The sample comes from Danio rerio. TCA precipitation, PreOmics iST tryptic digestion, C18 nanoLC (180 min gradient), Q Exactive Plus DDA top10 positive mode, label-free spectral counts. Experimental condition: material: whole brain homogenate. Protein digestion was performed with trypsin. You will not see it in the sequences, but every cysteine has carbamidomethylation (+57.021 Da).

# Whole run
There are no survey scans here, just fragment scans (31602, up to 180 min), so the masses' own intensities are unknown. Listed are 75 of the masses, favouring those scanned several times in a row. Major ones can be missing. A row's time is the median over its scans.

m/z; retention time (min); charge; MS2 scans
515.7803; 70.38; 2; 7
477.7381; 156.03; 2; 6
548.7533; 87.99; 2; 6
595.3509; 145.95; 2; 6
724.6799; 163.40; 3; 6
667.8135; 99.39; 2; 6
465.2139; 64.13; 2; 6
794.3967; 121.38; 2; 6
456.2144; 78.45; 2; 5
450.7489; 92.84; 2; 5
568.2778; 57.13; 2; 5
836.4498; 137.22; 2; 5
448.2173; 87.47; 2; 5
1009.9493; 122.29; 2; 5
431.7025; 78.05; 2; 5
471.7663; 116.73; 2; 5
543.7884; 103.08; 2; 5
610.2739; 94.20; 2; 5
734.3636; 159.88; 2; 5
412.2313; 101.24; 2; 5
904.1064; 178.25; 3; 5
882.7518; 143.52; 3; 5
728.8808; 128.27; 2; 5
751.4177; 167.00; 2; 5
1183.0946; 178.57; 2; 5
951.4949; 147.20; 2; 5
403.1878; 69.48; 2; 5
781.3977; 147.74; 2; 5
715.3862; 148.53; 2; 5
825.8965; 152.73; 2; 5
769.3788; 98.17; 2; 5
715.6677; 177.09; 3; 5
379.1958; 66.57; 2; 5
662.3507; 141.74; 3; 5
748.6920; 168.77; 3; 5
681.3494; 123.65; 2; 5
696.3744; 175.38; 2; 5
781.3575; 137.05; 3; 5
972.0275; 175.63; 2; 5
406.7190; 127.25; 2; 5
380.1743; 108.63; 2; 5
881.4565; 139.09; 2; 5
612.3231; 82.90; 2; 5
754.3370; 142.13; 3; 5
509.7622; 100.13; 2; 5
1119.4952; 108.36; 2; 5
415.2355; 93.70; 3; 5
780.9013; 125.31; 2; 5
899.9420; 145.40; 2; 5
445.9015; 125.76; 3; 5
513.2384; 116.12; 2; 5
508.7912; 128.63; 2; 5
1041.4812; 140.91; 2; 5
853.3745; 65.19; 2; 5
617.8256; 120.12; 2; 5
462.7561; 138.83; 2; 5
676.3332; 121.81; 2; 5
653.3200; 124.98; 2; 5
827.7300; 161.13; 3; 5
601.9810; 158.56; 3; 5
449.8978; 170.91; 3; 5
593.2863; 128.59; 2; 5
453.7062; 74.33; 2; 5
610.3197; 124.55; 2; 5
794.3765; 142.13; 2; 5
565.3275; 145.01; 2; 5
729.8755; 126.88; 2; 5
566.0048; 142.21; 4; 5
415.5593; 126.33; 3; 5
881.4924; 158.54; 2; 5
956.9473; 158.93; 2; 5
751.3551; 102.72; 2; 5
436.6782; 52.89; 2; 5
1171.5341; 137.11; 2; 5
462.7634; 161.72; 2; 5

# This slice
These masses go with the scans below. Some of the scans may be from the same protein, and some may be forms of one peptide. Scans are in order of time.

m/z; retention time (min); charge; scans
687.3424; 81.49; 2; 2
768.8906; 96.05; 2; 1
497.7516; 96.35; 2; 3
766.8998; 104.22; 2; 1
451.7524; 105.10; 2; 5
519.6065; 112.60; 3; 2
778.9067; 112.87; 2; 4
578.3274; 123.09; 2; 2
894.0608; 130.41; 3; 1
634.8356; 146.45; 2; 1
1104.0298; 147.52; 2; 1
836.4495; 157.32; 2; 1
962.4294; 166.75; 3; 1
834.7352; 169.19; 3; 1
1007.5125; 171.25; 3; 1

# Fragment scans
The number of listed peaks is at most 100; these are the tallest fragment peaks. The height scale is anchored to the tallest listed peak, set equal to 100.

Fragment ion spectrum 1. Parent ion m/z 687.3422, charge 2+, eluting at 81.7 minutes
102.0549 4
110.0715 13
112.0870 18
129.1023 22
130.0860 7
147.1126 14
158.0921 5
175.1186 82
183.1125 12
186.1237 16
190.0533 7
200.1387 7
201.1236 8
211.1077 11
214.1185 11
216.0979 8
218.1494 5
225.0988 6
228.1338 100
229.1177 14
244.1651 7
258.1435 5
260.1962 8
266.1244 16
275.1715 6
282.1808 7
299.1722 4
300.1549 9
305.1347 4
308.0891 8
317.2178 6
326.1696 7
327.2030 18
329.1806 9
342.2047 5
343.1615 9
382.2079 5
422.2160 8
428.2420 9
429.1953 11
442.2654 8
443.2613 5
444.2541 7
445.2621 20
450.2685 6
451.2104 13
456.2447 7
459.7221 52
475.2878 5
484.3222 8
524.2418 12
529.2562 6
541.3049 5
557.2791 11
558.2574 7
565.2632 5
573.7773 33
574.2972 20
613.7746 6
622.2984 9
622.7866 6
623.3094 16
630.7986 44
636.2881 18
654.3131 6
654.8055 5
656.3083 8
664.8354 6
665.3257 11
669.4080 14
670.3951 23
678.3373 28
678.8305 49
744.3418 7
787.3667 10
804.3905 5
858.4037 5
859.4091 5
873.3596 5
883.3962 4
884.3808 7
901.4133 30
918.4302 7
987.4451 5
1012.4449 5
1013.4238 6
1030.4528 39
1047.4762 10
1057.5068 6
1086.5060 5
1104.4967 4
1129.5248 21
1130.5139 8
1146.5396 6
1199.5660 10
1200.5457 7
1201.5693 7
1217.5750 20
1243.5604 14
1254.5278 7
Possible sequences:
1) INVENTEENRR (confident)
From: Fructose-bisphosphate aldolase B (aldob, Q8JH71)
Peak identities: y1 at 175.1186 | y3 at 445.2621 | y4 at 574.2972 | y6 at 804.3905 | y7 at 918.4302 | y7^2+ at 459.7221 | y8 at 1047.4762 | y8^2+ at 524.2418 | y9 at 1146.5396 | y9^2+ at 573.7773 | y10^2+ at 630.7986 | b2 at 228.1338 | b3 at 327.2030 | b4 at 456.2447 | b10 at 1199.5660 | y1-NH3 at 158.0921 | y3-NH3 at 428.2420 | y4-NH3 at 557.2791 | y6-NH3 at 787.3667 | y7-NH3 at 901.4133 | y7-NH3^2+ at 451.2104 | y8-NH3 at 1030.4528 | y9-NH3 at 1129.5248 | y9-NH3^2+ at 565.2632 | y10-NH3 at 1243.5604 | b2-NH3 at 211.1077 | b6-NH3 at 654.3131 | a2 at 200.1387 | precursor-H2O^2+ at 678.3373 | precursor-NH3^2+ at 678.8305 | int. NV-CO at 186.1237 | int. VE-CO at 201.1236 | int. NV at 214.1185 | int. NT at 216.0979 | int. VE at 229.1177 | int. NVE at 343.1615 | imm. E at 102.0549 | imm. R-NH3 at 112.0870

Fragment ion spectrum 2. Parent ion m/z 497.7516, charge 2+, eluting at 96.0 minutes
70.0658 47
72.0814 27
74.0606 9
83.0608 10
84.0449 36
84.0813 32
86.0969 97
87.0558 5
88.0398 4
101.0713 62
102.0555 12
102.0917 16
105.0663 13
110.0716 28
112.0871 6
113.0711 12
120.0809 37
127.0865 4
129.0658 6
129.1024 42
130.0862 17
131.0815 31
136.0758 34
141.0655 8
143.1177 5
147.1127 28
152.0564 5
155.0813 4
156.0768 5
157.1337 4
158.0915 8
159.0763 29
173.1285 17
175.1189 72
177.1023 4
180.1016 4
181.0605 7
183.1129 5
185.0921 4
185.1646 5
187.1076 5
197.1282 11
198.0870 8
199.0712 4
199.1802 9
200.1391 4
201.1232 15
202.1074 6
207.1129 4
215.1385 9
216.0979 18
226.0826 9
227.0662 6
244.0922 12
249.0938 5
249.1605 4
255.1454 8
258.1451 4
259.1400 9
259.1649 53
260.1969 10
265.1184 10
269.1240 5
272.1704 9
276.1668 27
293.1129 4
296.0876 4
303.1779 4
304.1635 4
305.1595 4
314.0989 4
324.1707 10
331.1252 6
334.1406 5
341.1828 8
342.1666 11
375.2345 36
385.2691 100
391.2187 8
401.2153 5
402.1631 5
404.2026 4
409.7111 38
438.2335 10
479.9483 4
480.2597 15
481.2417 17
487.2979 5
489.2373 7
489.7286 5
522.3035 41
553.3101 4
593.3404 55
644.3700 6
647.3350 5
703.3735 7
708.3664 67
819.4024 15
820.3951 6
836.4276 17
Possible sequences:
1) ASQDAFVTR (confident)
From: Fructose-bisphosphate aldolase B (aldob, Q8JH71)
Peak identities: y1 at 175.1189 | y2 at 276.1668 | y3 at 375.2345 | y4 at 522.3035 | y5 at 593.3404 | y6 at 708.3664 | y7 at 836.4276 | b2 at 159.0763 | b4 at 402.1631 | y1-NH3 at 158.0915 | y7-NH3 at 819.4024 | y7-H2O^2+ at 409.7111 | b2-H2O at 141.0655 | b3-H2O at 269.1240 | a2 at 131.0815 | a3 at 259.1400 | precursor-NH3^2+ at 489.2373 | int. SQD at 331.1252 | int. DAF at 334.1406 | imm. V at 72.0814 | imm. T at 74.0606 | imm. Q-NH3 at 84.0449 | imm. D at 88.0398 | imm. Q at 101.0713 | imm. R-NH3 at 112.0871 | imm. F at 120.0809

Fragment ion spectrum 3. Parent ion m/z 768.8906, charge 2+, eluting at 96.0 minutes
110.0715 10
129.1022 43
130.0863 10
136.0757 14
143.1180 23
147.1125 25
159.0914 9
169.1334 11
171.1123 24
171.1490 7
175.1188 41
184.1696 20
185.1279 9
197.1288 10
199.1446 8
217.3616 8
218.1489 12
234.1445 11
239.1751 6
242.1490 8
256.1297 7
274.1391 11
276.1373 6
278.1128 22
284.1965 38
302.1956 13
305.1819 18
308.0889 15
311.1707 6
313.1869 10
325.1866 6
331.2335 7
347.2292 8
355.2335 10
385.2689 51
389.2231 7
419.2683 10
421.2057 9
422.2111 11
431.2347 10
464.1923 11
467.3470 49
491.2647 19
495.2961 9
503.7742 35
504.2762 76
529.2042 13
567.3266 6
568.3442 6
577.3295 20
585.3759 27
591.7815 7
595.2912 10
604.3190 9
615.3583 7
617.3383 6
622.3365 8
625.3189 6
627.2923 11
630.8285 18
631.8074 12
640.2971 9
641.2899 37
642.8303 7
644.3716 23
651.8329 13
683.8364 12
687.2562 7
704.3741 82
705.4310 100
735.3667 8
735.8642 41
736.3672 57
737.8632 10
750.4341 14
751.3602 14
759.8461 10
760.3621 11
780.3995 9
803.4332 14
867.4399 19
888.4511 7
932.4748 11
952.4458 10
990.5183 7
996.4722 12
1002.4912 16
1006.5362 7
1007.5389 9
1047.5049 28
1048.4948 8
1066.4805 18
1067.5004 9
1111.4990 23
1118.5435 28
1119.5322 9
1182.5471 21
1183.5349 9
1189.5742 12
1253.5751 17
Possible sequences:
1) GILAADESTGTM(+15.99)AKR (confident)
From: Fructose-bisphosphate aldolase B (aldob, Q8JH71)
Peak identities: y1 at 175.1188 | y5 at 622.3365 | y7 at 780.3995 | y8 at 867.4399 | y9 at 996.4722 | y10 at 1111.4990 | y11 at 1182.5471 | y11^2+ at 591.7815 | y12 at 1253.5751 | y12^2+ at 627.2923 | y13^2+ at 683.8364 | b2 at 171.1123 | b3 at 284.1965 | b4 at 355.2335 | y5-H2O at 604.3190 | y6-CH4SO at 615.3583 | y8-CH4SO at 803.4332 | y9-CH4SO at 932.4748 | y10-CH4SO at 1047.5049 | y11-CH4SO at 1118.5435 | y12-CH4SO at 1189.5742 | y12-CH4SO^2+ at 595.2912 | y13-CH4SO^2+ at 651.8329 | a2 at 143.1180 | precursor-NH3^2+ at 760.3621

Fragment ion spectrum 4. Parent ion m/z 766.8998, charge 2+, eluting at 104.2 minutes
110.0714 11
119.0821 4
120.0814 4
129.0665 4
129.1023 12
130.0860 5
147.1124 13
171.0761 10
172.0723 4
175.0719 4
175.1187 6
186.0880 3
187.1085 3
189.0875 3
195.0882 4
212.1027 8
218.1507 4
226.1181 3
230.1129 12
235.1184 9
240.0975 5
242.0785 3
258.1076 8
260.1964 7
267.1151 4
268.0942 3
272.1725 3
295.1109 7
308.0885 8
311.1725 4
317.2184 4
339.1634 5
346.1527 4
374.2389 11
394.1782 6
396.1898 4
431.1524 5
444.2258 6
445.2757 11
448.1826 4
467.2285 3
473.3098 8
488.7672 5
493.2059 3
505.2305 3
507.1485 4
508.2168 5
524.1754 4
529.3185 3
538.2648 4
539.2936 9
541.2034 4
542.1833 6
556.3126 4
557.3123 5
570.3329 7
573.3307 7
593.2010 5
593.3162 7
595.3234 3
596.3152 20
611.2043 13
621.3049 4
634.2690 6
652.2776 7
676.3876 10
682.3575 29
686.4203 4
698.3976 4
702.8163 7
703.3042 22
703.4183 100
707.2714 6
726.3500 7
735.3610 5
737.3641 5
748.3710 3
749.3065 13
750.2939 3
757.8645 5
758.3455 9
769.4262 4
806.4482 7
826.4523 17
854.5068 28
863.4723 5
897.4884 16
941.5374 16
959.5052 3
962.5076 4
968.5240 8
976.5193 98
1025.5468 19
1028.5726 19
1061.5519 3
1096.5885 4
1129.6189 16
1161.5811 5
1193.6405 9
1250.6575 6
Possible sequences:
1) SSTQTSSPALQGQIK (confident)
From: WD repeat-containing protein 7 isoform X1 (wdr7, A0AC58IBW0)
Peak identities: y1 at 147.1124 | y2 at 260.1964 | y4 at 445.2757 | y5 at 573.3307 | y6 at 686.4203 | y8 at 854.5068 | y9 at 941.5374 | y10 at 1028.5726 | y11 at 1129.6189 | b2 at 175.0719 | y1-H2O at 129.1023 | y1-NH3 at 130.0860 | y5-NH3 at 556.3126 | b3-H2O at 258.1076

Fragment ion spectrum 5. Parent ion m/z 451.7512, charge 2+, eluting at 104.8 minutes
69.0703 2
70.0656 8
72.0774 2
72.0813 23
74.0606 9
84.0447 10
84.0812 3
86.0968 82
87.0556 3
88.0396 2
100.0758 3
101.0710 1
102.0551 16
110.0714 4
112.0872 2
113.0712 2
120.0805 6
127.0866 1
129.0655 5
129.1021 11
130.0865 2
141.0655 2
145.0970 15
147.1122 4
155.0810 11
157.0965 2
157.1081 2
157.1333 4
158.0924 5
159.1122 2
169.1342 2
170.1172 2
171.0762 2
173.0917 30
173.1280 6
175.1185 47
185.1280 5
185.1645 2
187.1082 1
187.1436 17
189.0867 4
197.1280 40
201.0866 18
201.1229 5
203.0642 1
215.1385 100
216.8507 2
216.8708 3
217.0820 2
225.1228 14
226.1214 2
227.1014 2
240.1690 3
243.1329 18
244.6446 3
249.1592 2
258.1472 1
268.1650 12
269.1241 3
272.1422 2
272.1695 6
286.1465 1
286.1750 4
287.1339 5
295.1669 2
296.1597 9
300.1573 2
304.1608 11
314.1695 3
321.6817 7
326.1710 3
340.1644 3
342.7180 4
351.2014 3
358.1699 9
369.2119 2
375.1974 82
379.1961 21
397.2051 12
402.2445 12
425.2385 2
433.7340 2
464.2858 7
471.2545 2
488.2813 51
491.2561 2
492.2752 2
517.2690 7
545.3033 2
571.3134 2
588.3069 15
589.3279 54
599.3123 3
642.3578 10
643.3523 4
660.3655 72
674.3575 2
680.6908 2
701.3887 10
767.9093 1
Possible sequences:
1) ELATIAER (confident)
From: Fructose-bisphosphate aldolase B (aldob, Q8JH71)
Peak identities: y1 at 175.1185 | y2 at 304.1608 | y3 at 375.1974 | y4 at 488.2813 | y4^2+ at 244.6446 | y5 at 589.3279 | y5^2+ at 295.1669 | y6 at 660.3655 | b2 at 243.1329 | b3 at 314.1695 | y1-H2O at 157.1081 | y1-NH3 at 158.0924 | y2-H2O at 286.1465 | y2-NH3 at 287.1339 | y3-NH3 at 358.1699 | y4-NH3 at 471.2545 | y5-H2O at 571.3134 | y6-H2O at 642.3578 | y6-H2O^2+ at 321.6817 | b2-H2O at 225.1228 | b3-H2O at 296.1597 | b4-H2O at 397.2051 | a1 at 102.0551 | a2 at 215.1385 | a3 at 286.1750 | int. AT-CO at 145.0970 | int. AT-H2O at 155.0810 | int. LA-CO at 157.1333 | int. AT at 173.0917 | int. LA at 185.1280 | int. AE at 201.0866 | imm. T at 74.0606 | imm. E-H2O at 84.0447 | imm. L/I at 86.0968 | imm. R-NH3 at 112.0872

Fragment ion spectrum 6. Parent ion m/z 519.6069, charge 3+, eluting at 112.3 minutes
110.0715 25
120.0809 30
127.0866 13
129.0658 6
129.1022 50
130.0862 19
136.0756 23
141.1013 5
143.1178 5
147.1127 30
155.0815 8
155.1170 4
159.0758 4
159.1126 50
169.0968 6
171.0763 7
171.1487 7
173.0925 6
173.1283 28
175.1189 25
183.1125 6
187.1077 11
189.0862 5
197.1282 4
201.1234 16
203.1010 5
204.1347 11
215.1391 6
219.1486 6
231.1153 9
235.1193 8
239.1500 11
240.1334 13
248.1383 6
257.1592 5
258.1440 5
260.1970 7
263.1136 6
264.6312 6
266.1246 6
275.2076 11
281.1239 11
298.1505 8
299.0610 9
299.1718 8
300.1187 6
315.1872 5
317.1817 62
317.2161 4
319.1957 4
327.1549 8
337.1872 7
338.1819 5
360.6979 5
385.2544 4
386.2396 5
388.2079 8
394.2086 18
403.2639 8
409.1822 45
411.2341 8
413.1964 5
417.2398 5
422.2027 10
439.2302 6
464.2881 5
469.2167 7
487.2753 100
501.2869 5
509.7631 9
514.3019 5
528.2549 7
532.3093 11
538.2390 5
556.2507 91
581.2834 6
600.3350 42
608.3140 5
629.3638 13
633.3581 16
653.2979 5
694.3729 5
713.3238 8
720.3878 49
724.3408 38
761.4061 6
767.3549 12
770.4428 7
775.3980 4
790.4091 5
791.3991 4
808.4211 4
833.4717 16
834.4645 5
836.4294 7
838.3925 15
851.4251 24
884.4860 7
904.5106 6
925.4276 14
Possible sequences:
1) (+42.01)-THQFPALSTEQKK (confident)
From: Fructose-bisphosphate aldolase B (aldob, Q8JH71)
Peak identities: y1 at 147.1127 | y2 at 275.2076 | y3 at 403.2639 | y4 at 532.3093 | y5 at 633.3581 | y5^2+ at 317.1817 | y6 at 720.3878 | y6^2+ at 360.6979 | y7 at 833.4717 | y7^2+ at 417.2398 | y8 at 904.5106 | y9^2+ at 501.2869 | b2 at 281.1239 | b3 at 409.1822 | b4 at 556.2507 | b5 at 653.2979 | b5^2+ at 327.1549 | b6 at 724.3408 | y1-H2O at 129.1022 | y1-NH3 at 130.0862 | y3-H2O at 385.2544 | y3-NH3 at 386.2396 | y4-H2O at 514.3019 | y4-NH3^2+ at 258.1440 | b2-H2O at 263.1136 | b4-H2O at 538.2390 | a4 at 528.2549 | imm. H at 110.0715 | imm. F at 120.0809

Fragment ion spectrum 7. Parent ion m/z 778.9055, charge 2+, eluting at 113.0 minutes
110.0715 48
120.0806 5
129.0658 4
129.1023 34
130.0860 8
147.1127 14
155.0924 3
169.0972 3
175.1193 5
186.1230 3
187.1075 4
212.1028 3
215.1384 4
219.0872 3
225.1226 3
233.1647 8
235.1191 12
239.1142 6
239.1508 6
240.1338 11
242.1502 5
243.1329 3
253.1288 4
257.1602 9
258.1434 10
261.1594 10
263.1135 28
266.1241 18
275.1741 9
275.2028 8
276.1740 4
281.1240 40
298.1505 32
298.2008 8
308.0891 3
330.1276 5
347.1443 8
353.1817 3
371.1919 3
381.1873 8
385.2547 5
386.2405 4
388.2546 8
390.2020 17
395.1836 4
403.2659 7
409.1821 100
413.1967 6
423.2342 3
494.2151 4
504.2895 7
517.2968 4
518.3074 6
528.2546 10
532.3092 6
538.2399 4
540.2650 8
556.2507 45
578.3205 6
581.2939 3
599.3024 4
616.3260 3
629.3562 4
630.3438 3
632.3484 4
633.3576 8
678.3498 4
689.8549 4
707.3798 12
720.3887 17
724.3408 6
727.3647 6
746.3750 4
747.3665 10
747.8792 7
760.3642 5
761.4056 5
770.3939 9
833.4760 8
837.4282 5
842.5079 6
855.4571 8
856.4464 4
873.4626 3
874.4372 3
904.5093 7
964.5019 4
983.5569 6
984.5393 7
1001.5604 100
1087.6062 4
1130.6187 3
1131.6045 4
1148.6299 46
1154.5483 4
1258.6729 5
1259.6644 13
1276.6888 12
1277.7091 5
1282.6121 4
Same neutral mass as scan 6, at another charge. Shared peaks include scan 6's b6, y1, y3, y4, y5, y6, y7 and y8.
Possible sequences:
1) (+42.01)-THQFPALSTEQKK (confident)
From: Fructose-bisphosphate aldolase B (aldob, Q8JH71)
Peak identities: y1 at 147.1127 | y3 at 403.2659 | y4 at 532.3092 | y5 at 633.3576 | y6 at 720.3887 | y7 at 833.4760 | y8 at 904.5093 | y9 at 1001.5604 | y10 at 1148.6299 | y11 at 1276.6888 | y12^2+ at 707.3798 | b2 at 281.1240 | b3 at 409.1821 | b4 at 556.2507 | b6 at 724.3408 | b7 at 837.4282 | b10 at 1154.5483 | b11 at 1282.6121 | y1-H2O at 129.1023 | y1-NH3 at 130.0860 | y3-H2O at 385.2547 | y3-NH3 at 386.2405 | y5-NH3 at 616.3260 | y9-H2O at 983.5569 | y9-NH3 at 984.5393 | y10-H2O at 1130.6187 | y10-NH3 at 1131.6045 | y11-H2O at 1258.6729 | y11-NH3 at 1259.6644 | b2-H2O at 263.1135 | b4-H2O at 538.2399 | a2 at 253.1288 | a3 at 381.1873 | a4 at 528.2546 | precursor-NH3^2+ at 770.3939 | int. PA at 169.0972 | int. QK at 257.1602 | int. HQ at 266.1241 | int. PALSTE at 599.3024 | imm. H at 110.0715 | imm. F at 120.0806

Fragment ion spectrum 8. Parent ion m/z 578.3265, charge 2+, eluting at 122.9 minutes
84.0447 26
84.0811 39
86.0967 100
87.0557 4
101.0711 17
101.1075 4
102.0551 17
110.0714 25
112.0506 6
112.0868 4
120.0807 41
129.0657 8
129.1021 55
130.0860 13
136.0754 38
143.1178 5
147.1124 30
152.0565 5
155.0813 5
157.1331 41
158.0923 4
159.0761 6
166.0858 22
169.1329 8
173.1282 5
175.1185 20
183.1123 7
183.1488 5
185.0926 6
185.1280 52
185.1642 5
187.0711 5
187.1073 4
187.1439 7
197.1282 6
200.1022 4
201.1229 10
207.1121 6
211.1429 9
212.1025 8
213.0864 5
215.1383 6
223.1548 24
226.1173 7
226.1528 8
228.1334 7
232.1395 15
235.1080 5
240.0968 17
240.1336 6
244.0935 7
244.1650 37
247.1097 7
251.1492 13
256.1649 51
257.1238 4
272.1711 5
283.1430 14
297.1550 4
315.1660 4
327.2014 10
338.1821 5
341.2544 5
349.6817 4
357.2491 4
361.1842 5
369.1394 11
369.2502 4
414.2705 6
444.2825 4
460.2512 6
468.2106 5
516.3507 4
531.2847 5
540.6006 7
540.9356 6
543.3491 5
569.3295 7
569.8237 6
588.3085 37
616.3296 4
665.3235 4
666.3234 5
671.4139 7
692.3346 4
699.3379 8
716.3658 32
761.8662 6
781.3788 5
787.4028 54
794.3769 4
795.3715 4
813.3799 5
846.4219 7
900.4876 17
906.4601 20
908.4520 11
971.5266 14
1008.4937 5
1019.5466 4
Possible sequences:
1) ALALAQGAVEGR (confident)
From: WD repeat-containing protein 7 isoform X1 (wdr7, A0AC58IBW0)
Peak identities: y1 at 175.1185 | y2 at 232.1395 | y3 at 361.1842 | y4 at 460.2512 | y5 at 531.2847 | y6 at 588.3085 | y7 at 716.3658 | y8 at 787.4028 | y9 at 900.4876 | y10 at 971.5266 | b2 at 185.1280 | b3 at 256.1649 | b4 at 369.2502 | y1-NH3 at 158.0923 | y7-NH3 at 699.3379 | y7-H2O^2+ at 349.6817 | a2 at 157.1331 | a4 at 341.2544 | int. GAV at 228.1334 | int. AQG at 257.1238 | imm. E-H2O at 84.0447 | imm. L/I at 86.0967 | imm. Q at 101.0711 | imm. E at 102.0551 | imm. R-NH3 at 112.0868

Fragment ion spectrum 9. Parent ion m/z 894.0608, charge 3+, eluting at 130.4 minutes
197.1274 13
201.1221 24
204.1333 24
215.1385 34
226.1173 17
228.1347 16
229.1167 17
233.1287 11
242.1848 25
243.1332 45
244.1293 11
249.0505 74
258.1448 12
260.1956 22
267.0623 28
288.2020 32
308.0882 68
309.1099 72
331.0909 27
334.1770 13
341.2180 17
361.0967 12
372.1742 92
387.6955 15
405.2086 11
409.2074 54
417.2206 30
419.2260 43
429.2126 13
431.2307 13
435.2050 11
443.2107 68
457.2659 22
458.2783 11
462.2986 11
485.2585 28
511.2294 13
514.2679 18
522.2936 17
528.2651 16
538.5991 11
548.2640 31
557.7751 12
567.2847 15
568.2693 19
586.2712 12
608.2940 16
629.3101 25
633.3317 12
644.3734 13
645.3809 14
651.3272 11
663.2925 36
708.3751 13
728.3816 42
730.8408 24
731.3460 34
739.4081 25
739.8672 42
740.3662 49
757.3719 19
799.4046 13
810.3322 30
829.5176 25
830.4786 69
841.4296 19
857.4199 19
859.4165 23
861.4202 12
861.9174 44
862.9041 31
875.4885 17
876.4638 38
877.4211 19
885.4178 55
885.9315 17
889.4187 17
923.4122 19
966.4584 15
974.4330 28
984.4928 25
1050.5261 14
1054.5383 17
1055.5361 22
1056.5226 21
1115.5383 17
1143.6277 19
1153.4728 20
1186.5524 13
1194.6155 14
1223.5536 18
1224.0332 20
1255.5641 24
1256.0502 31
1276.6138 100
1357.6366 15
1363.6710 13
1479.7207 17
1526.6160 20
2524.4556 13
Possible sequences:
1) VAPYRPDQQVEEDDDLM(+15.99)DESQGK (fairly confident)
From: Transcription elongation factor SPT6 (supt6h, Q8UVK2)
Peak identities: y2 at 204.1333 | y4 at 419.2260 | y5 at 548.2640 | y6 at 663.2925 | y7 at 810.3322 | y8 at 923.4122 | y10 at 1153.4728 | b4 at 431.2307 | b7 at 799.4046 | b9 at 1055.5361 | b9^2+ at 528.2651 | y8-CH4SO at 859.4165 | b6-NH3^2+ at 334.1770

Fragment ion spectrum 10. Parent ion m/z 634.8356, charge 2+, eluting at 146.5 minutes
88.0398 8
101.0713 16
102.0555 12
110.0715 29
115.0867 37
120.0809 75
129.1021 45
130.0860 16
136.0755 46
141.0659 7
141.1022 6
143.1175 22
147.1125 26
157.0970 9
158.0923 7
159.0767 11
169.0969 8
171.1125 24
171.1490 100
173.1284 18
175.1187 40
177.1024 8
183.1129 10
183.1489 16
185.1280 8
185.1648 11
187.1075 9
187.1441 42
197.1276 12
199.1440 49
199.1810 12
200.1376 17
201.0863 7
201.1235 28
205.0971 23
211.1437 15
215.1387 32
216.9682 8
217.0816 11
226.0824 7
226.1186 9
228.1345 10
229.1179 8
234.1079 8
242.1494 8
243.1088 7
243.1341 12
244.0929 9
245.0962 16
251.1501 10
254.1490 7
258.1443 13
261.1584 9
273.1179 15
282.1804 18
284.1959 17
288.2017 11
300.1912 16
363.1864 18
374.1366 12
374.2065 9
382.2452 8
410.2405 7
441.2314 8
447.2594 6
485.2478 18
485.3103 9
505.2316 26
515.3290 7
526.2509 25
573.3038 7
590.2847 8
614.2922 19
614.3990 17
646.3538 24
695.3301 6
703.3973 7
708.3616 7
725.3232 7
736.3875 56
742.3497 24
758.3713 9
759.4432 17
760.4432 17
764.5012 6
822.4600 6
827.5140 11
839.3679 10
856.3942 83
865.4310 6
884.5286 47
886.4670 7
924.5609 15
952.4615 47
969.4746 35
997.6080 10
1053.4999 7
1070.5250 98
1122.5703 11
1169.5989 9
Possible sequences:
1) VVTLNQEYFR (confident)
From: Small ribosomal subunit protein mS34 isoform X1 (mrps34, A0AC58IZU3)
Peak identities: y1 at 175.1187 | y3 at 485.2478 | y4 at 614.2922 | y5 at 742.3497 | y6 at 856.3942 | y7 at 969.4746 | y8 at 1070.5250 | y9 at 1169.5989 | b2 at 199.1440 | b3 at 300.1912 | y1-NH3 at 158.0923 | y5-NH3 at 725.3232 | y6-NH3 at 839.3679 | y8-NH3 at 1053.4999 | b3-H2O at 282.1804 | a2 at 171.1490 | imm. Q at 101.0713 | imm. E at 102.0555 | imm. F at 120.0809 | imm. Y at 136.0755
Looks chimeric with: FGISEPIYSEK/2 at m/z 635.32, with y1 at 147.1125 | b2 at 205.0971 | y3 at 363.1864 | y4 at 526.2509 | y6 at 736.3875 | y7 at 865.4310 | y8 at 952.4615 | y10 at 1122.5703

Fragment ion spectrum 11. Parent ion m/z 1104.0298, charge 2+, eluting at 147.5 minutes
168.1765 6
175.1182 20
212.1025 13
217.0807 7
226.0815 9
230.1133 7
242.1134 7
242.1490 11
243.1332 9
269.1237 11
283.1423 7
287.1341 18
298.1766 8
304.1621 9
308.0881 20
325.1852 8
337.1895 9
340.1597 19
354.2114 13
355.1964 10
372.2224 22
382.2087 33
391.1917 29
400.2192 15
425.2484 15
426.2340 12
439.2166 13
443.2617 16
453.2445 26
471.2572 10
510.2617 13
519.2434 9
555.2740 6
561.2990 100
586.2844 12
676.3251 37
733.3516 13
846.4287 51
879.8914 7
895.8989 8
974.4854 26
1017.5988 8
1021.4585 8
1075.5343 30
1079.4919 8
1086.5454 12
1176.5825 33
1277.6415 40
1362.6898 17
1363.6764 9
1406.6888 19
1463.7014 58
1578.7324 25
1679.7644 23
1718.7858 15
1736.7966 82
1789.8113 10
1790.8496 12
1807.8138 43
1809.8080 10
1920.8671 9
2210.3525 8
Possible sequences:
1) GTAGLAGTDGETTTQGLDGLSER (confident)
From: Fructose-bisphosphate aldolase B (aldob, Q8JH71)
Peak identities: y1 at 175.1182 | y2 at 304.1621 | y3 at 391.1917 | y5 at 561.2990 | y6 at 676.3251 | y8 at 846.4287 | y9 at 974.4854 | y10 at 1075.5343 | y11 at 1176.5825 | y12 at 1277.6415 | y13 at 1406.6888 | y14 at 1463.7014 | y15 at 1578.7324 | y16 at 1679.7644 | y17 at 1736.7966 | y18 at 1807.8138 | b3 at 230.1133 | b4 at 287.1341 | b5 at 400.2192 | b6 at 471.2572 | y17-H2O at 1718.7858 | y18-H2O at 1789.8113 | y18-NH3^2+ at 895.8989 | b3-H2O at 212.1025 | b4-H2O at 269.1237 | b5-H2O at 382.2087 | b6-H2O at 453.2445 | b7-H2O at 510.2617 | a5 at 372.2224 | a6 at 443.2617 | int. TD at 217.0807 | int. AGL at 242.1490

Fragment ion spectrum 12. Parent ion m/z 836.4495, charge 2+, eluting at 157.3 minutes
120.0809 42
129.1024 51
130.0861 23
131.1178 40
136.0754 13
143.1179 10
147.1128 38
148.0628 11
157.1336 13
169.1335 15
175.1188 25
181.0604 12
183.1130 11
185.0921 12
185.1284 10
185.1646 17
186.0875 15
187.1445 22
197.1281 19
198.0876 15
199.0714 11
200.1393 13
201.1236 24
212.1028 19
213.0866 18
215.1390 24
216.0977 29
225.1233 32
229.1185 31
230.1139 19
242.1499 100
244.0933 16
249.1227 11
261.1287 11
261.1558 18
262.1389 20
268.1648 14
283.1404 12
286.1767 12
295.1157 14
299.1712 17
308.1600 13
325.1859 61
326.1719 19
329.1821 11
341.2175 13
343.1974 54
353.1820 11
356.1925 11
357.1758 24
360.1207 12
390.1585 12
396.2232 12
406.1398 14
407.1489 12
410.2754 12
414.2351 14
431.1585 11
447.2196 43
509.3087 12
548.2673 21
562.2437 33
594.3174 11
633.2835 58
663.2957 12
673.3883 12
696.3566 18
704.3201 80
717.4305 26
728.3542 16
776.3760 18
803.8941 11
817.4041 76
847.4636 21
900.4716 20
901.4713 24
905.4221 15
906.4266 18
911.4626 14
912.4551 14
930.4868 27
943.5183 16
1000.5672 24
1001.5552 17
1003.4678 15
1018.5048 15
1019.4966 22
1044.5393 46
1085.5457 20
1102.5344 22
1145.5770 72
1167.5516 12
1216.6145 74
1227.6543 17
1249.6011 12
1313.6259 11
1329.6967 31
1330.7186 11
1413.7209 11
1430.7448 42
Possible sequences:
1) LQTLATNLLAADNADK (confident)
From: WD repeat-containing protein 7 isoform X1 (wdr7, A0AC58IBW0)
Peak identities: y1 at 147.1128 | y2 at 262.1389 | y4 at 447.2196 | y5 at 562.2437 | y6 at 633.2835 | y7 at 704.3201 | y8 at 817.4041 | y9 at 930.4868 | y10 at 1044.5393 | y11 at 1145.5770 | y12 at 1216.6145 | y13 at 1329.6967 | y14 at 1430.7448 | b2 at 242.1499 | b3 at 343.1974 | y1-H2O at 129.1024 | y1-NH3 at 130.0861 | y14-NH3 at 1413.7209 | b2-NH3 at 225.1233 | b3-H2O at 325.1859 | b3-NH3 at 326.1719 | b5-H2O at 509.3087 | int. LA-CO at 157.1336 | int. LA at 185.1284 | int. NA at 186.0875 | int. TL-CO at 187.1445 | int. TL-H2O at 197.1281 | int. TN-H2O at 198.0876 | int. QT-H2O at 212.1028 | int. TL at 215.1390 | int. TN at 216.0977 | int. QT at 230.1139 | int. TLA-H2O at 268.1648 | int. TLA at 286.1767 | int. TNL at 329.1821 | int. NLL at 341.2175 | int. QTLA at 414.2351
Looks chimeric with: IDQFM(+15.99)LELDGTENK/2 at m/z 834.90, with b2 at 229.1185 | y2 at 261.1558 | b3 at 357.1758 | y5 at 548.2673 | y6 at 663.2957 | y7 at 776.3760 | y8 at 905.4221 | y9 at 1018.5048

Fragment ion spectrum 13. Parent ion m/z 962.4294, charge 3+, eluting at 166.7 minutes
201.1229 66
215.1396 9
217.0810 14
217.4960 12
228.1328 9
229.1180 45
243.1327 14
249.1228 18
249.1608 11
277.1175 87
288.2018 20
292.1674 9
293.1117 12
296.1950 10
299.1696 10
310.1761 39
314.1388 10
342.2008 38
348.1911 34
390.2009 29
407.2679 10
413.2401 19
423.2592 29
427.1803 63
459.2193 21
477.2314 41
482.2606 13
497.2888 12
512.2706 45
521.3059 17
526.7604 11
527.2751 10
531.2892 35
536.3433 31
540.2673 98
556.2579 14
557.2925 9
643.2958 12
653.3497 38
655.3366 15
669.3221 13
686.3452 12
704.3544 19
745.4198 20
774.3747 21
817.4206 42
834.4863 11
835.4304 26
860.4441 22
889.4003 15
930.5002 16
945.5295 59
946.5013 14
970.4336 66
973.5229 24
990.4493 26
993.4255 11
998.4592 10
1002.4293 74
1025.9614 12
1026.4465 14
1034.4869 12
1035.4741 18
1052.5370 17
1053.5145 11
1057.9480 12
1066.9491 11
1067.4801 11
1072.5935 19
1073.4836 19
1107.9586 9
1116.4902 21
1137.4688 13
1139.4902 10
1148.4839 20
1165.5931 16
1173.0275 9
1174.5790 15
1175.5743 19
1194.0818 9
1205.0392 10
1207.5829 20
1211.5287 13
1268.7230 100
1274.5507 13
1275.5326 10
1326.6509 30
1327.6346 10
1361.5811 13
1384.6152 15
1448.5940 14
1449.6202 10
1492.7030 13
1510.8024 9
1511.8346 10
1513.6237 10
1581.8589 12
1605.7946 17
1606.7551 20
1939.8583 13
Possible sequences:
1) SIFEIYEPSELESSHM(+15.99)TDQDNEIR (confident)
From: Transcription elongation factor SPT6 (supt6h, Q8UVK2)
Peak identities: y2 at 288.2018 | y4 at 531.2892 | y6 at 774.3747 | y7 at 889.4003 | y8 at 990.4493 | y9 at 1137.4688 | y10 at 1274.5507 | y11 at 1361.5811 | y12 at 1448.5940 | y17^2+ at 1002.4293 | y18^2+ at 1066.9491 | y19^2+ at 1148.4839 | y20^2+ at 1205.0392 | b2 at 201.1229 | b3 at 348.1911 | b4 at 477.2314 | y9-CH4SO at 1073.4836 | y17-CH4SO at 1939.8583 | y17-CH4SO^2+ at 970.4336 | y17-H2O^2+ at 993.4255 | y18-H2O^2+ at 1057.9480 | y19-CH4SO^2+ at 1116.4902 | y19-H2O^2+ at 1139.4902 | y20-CH4SO^2+ at 1173.0275 | b4-H2O at 459.2193 | int. IFE at 390.2009 | int. PSELE at 556.2579 | int. PSELES at 643.2958

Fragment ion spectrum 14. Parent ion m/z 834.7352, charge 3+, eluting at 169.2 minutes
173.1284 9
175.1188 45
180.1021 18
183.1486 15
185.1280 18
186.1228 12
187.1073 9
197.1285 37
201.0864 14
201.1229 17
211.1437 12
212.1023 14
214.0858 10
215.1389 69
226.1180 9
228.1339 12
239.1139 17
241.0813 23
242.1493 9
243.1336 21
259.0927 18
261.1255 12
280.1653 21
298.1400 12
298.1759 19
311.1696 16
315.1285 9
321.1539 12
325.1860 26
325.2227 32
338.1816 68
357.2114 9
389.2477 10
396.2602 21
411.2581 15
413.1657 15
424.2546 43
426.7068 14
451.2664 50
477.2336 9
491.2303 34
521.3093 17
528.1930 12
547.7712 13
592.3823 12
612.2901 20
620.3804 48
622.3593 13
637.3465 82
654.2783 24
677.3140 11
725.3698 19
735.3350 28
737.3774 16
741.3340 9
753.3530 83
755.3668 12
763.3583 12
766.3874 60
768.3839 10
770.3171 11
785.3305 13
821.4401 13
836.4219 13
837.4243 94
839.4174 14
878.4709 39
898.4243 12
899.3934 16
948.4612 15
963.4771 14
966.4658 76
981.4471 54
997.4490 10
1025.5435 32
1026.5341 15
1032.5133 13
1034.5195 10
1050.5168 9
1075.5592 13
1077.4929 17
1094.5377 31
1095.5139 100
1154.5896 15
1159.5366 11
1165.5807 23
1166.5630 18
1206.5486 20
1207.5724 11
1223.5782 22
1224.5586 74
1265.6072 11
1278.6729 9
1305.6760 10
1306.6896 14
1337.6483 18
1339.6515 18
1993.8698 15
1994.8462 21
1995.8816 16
Possible sequences:
1) AIPVKPAEDDELEEEAEWIYR (fairly confident)
From: Transcription elongation factor SPT6 (supt6h, Q8UVK2)
Peak identities: y1 at 175.1188 | y2 at 338.1816 | y3 at 451.2664 | y4 at 637.3465 | y5 at 766.3874 | y6 at 837.4243 | y7 at 966.4658 | y8 at 1095.5139 | y9 at 1224.5586 | y10 at 1337.6483 | y16 at 1993.8698 | y16^2+ at 997.4490 | y19^2+ at 1159.5366 | b2 at 185.1280 | b11 at 1165.5807 | b12 at 1278.6729 | y2-NH3 at 321.1539 | y7-H2O at 948.4612 | y8-H2O at 1077.4929 | y9-H2O at 1206.5486 | y20-NH3^2+ at 1207.5724 | int. PAE at 298.1400 | int. PVK at 325.2227 | int. VKPA at 396.2602 | int. PAED at 413.1657 | int. PAEDD at 528.1930 | int. PVKPAE at 622.3593
Looks chimeric with: THTQDAVPLSLGQEFGGYVQQVK/3 at m/z 834.76, with b2 at 239.1139 | b7 at 753.3530 | y8 at 878.4709 | y9 at 1025.5435 | b10 at 1050.5168 | y10 at 1154.5896

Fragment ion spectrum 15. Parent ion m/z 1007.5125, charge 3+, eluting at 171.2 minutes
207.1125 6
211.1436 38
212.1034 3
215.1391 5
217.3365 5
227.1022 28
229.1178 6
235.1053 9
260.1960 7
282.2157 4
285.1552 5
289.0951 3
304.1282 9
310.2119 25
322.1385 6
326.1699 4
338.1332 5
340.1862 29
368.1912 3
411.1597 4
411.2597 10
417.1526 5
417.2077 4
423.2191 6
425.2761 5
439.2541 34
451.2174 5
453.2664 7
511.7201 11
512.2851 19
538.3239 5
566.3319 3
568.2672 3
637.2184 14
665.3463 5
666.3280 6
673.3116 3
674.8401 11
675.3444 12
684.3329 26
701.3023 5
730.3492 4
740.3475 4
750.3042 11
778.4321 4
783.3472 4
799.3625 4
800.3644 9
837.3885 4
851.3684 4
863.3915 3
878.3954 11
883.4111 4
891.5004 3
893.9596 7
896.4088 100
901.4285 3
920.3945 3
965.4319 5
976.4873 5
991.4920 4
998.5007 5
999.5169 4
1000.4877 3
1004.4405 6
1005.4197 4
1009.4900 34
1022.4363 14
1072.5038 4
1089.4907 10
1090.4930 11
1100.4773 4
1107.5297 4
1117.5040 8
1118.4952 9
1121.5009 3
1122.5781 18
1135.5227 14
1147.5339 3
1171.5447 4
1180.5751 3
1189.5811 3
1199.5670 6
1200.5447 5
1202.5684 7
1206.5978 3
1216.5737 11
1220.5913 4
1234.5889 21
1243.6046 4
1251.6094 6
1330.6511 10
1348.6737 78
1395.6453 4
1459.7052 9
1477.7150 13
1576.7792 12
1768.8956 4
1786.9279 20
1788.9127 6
Possible sequences:
1) YASICQQNGLVPIVEPEILPDGDHDLK (fairly confident)
From: Fructose-bisphosphate aldolase B (aldob, Q8JH71)
Peak identities: y2 at 260.1960 | y4 at 512.2851 | y6 at 684.3329 | y7 at 799.3625 | y8 at 896.4088 | y9 at 1009.4900 | y10 at 1122.5781 | y11 at 1251.6094 | y12 at 1348.6737 | y12^2+ at 674.8401 | y13 at 1477.7150 | y14 at 1576.7792 | y16 at 1786.9279 | y16^2+ at 893.9596 | b2 at 235.1053 | b3 at 322.1385 | b7 at 851.3684 | b8 at 965.4319 | b9 at 1022.4363 | b10 at 1135.5227 | b11 at 1234.5889 | y6-H2O at 666.3280 | y8-H2O at 878.3954 | y9-H2O at 991.4920 | y12-H2O at 1330.6511 | y13-H2O at 1459.7052 | y13-H2O^2+ at 730.3492 | y16-H2O at 1768.8956 | b3-H2O at 304.1282 | b4-H2O at 417.2077 | b9-H2O at 1004.4405 | b9-NH3 at 1005.4197 | b10-H2O at 1117.5040 | b10-NH3 at 1118.4952 | b11-H2O at 1216.5737 | a2 at 207.1125 | a10 at 1107.5297 | a11 at 1206.5978 | int. PI at 211.1436 | int. EP at 227.1022 | int. VE at 229.1178 | int. NGL at 285.1552 | int. CQ at 289.0951 | int. LVP at 310.2119 | int. VEP at 326.1699 | int. PEI at 340.1862 | int. CQQ at 417.1526 | int. PIVE at 439.2541 | int. PDGDHD at 637.2184 | int. PIVEPE at 665.3463 | y12^2+ iso1 at 675.3444

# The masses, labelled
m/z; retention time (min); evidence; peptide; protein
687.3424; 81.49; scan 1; INVENTEENRR; aldob
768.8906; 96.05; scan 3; GILAADESTGTM(+15.99)AKR; aldob
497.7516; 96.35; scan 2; ASQDAFVTR; aldob
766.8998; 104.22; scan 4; SSTQTSSPALQGQIK; wdr7
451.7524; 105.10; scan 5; ELATIAER; aldob
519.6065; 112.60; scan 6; (+42.01)-THQFPALSTEQKK; aldob
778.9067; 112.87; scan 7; (+42.01)-THQFPALSTEQKK; aldob
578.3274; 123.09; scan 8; ALALAQGAVEGR; wdr7
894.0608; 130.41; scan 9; VAPYRPDQQVEEDDDLM(+15.99)DESQGK; supt6h
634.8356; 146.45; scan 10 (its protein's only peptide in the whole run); VVTLNQEYFR; mrps34 (rests on one peptide)
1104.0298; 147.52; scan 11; GTAGLAGTDGETTTQGLDGLSER; aldob
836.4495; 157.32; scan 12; LQTLATNLLAADNADK; wdr7
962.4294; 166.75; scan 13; SIFEIYEPSELESSHM(+15.99)TDQDNEIR; supt6h
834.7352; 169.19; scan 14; AIPVKPAEDDELEEEAEWIYR; supt6h
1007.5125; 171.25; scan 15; YASICQQNGLVPIVEPEILPDGDHDLK; aldob

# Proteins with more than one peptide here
- Scans 1, 2, 3, 5, 6, 7, 11 and 15: 7 peptides of Fructose-bisphosphate aldolase B (aldob, Q8JH71). These scans cover residues 2-22, 29-43, 47-57, 112-134, 174-200 and 323-331 of its 364 residues.
- Scans 4, 8 and 12: 3 peptides of WD repeat-containing protein 7 isoform X1 (wdr7, A0AC58IBW0). These scans cover residues 651-666, 848-859 and 925-939 of its 1470 residues.
- Scans 9, 13 and 14: 3 peptides of Transcription elongation factor SPT6 (supt6h, Q8UVK2). These scans cover residues 256-279, 291-311 and 746-768 of its 1726 residues.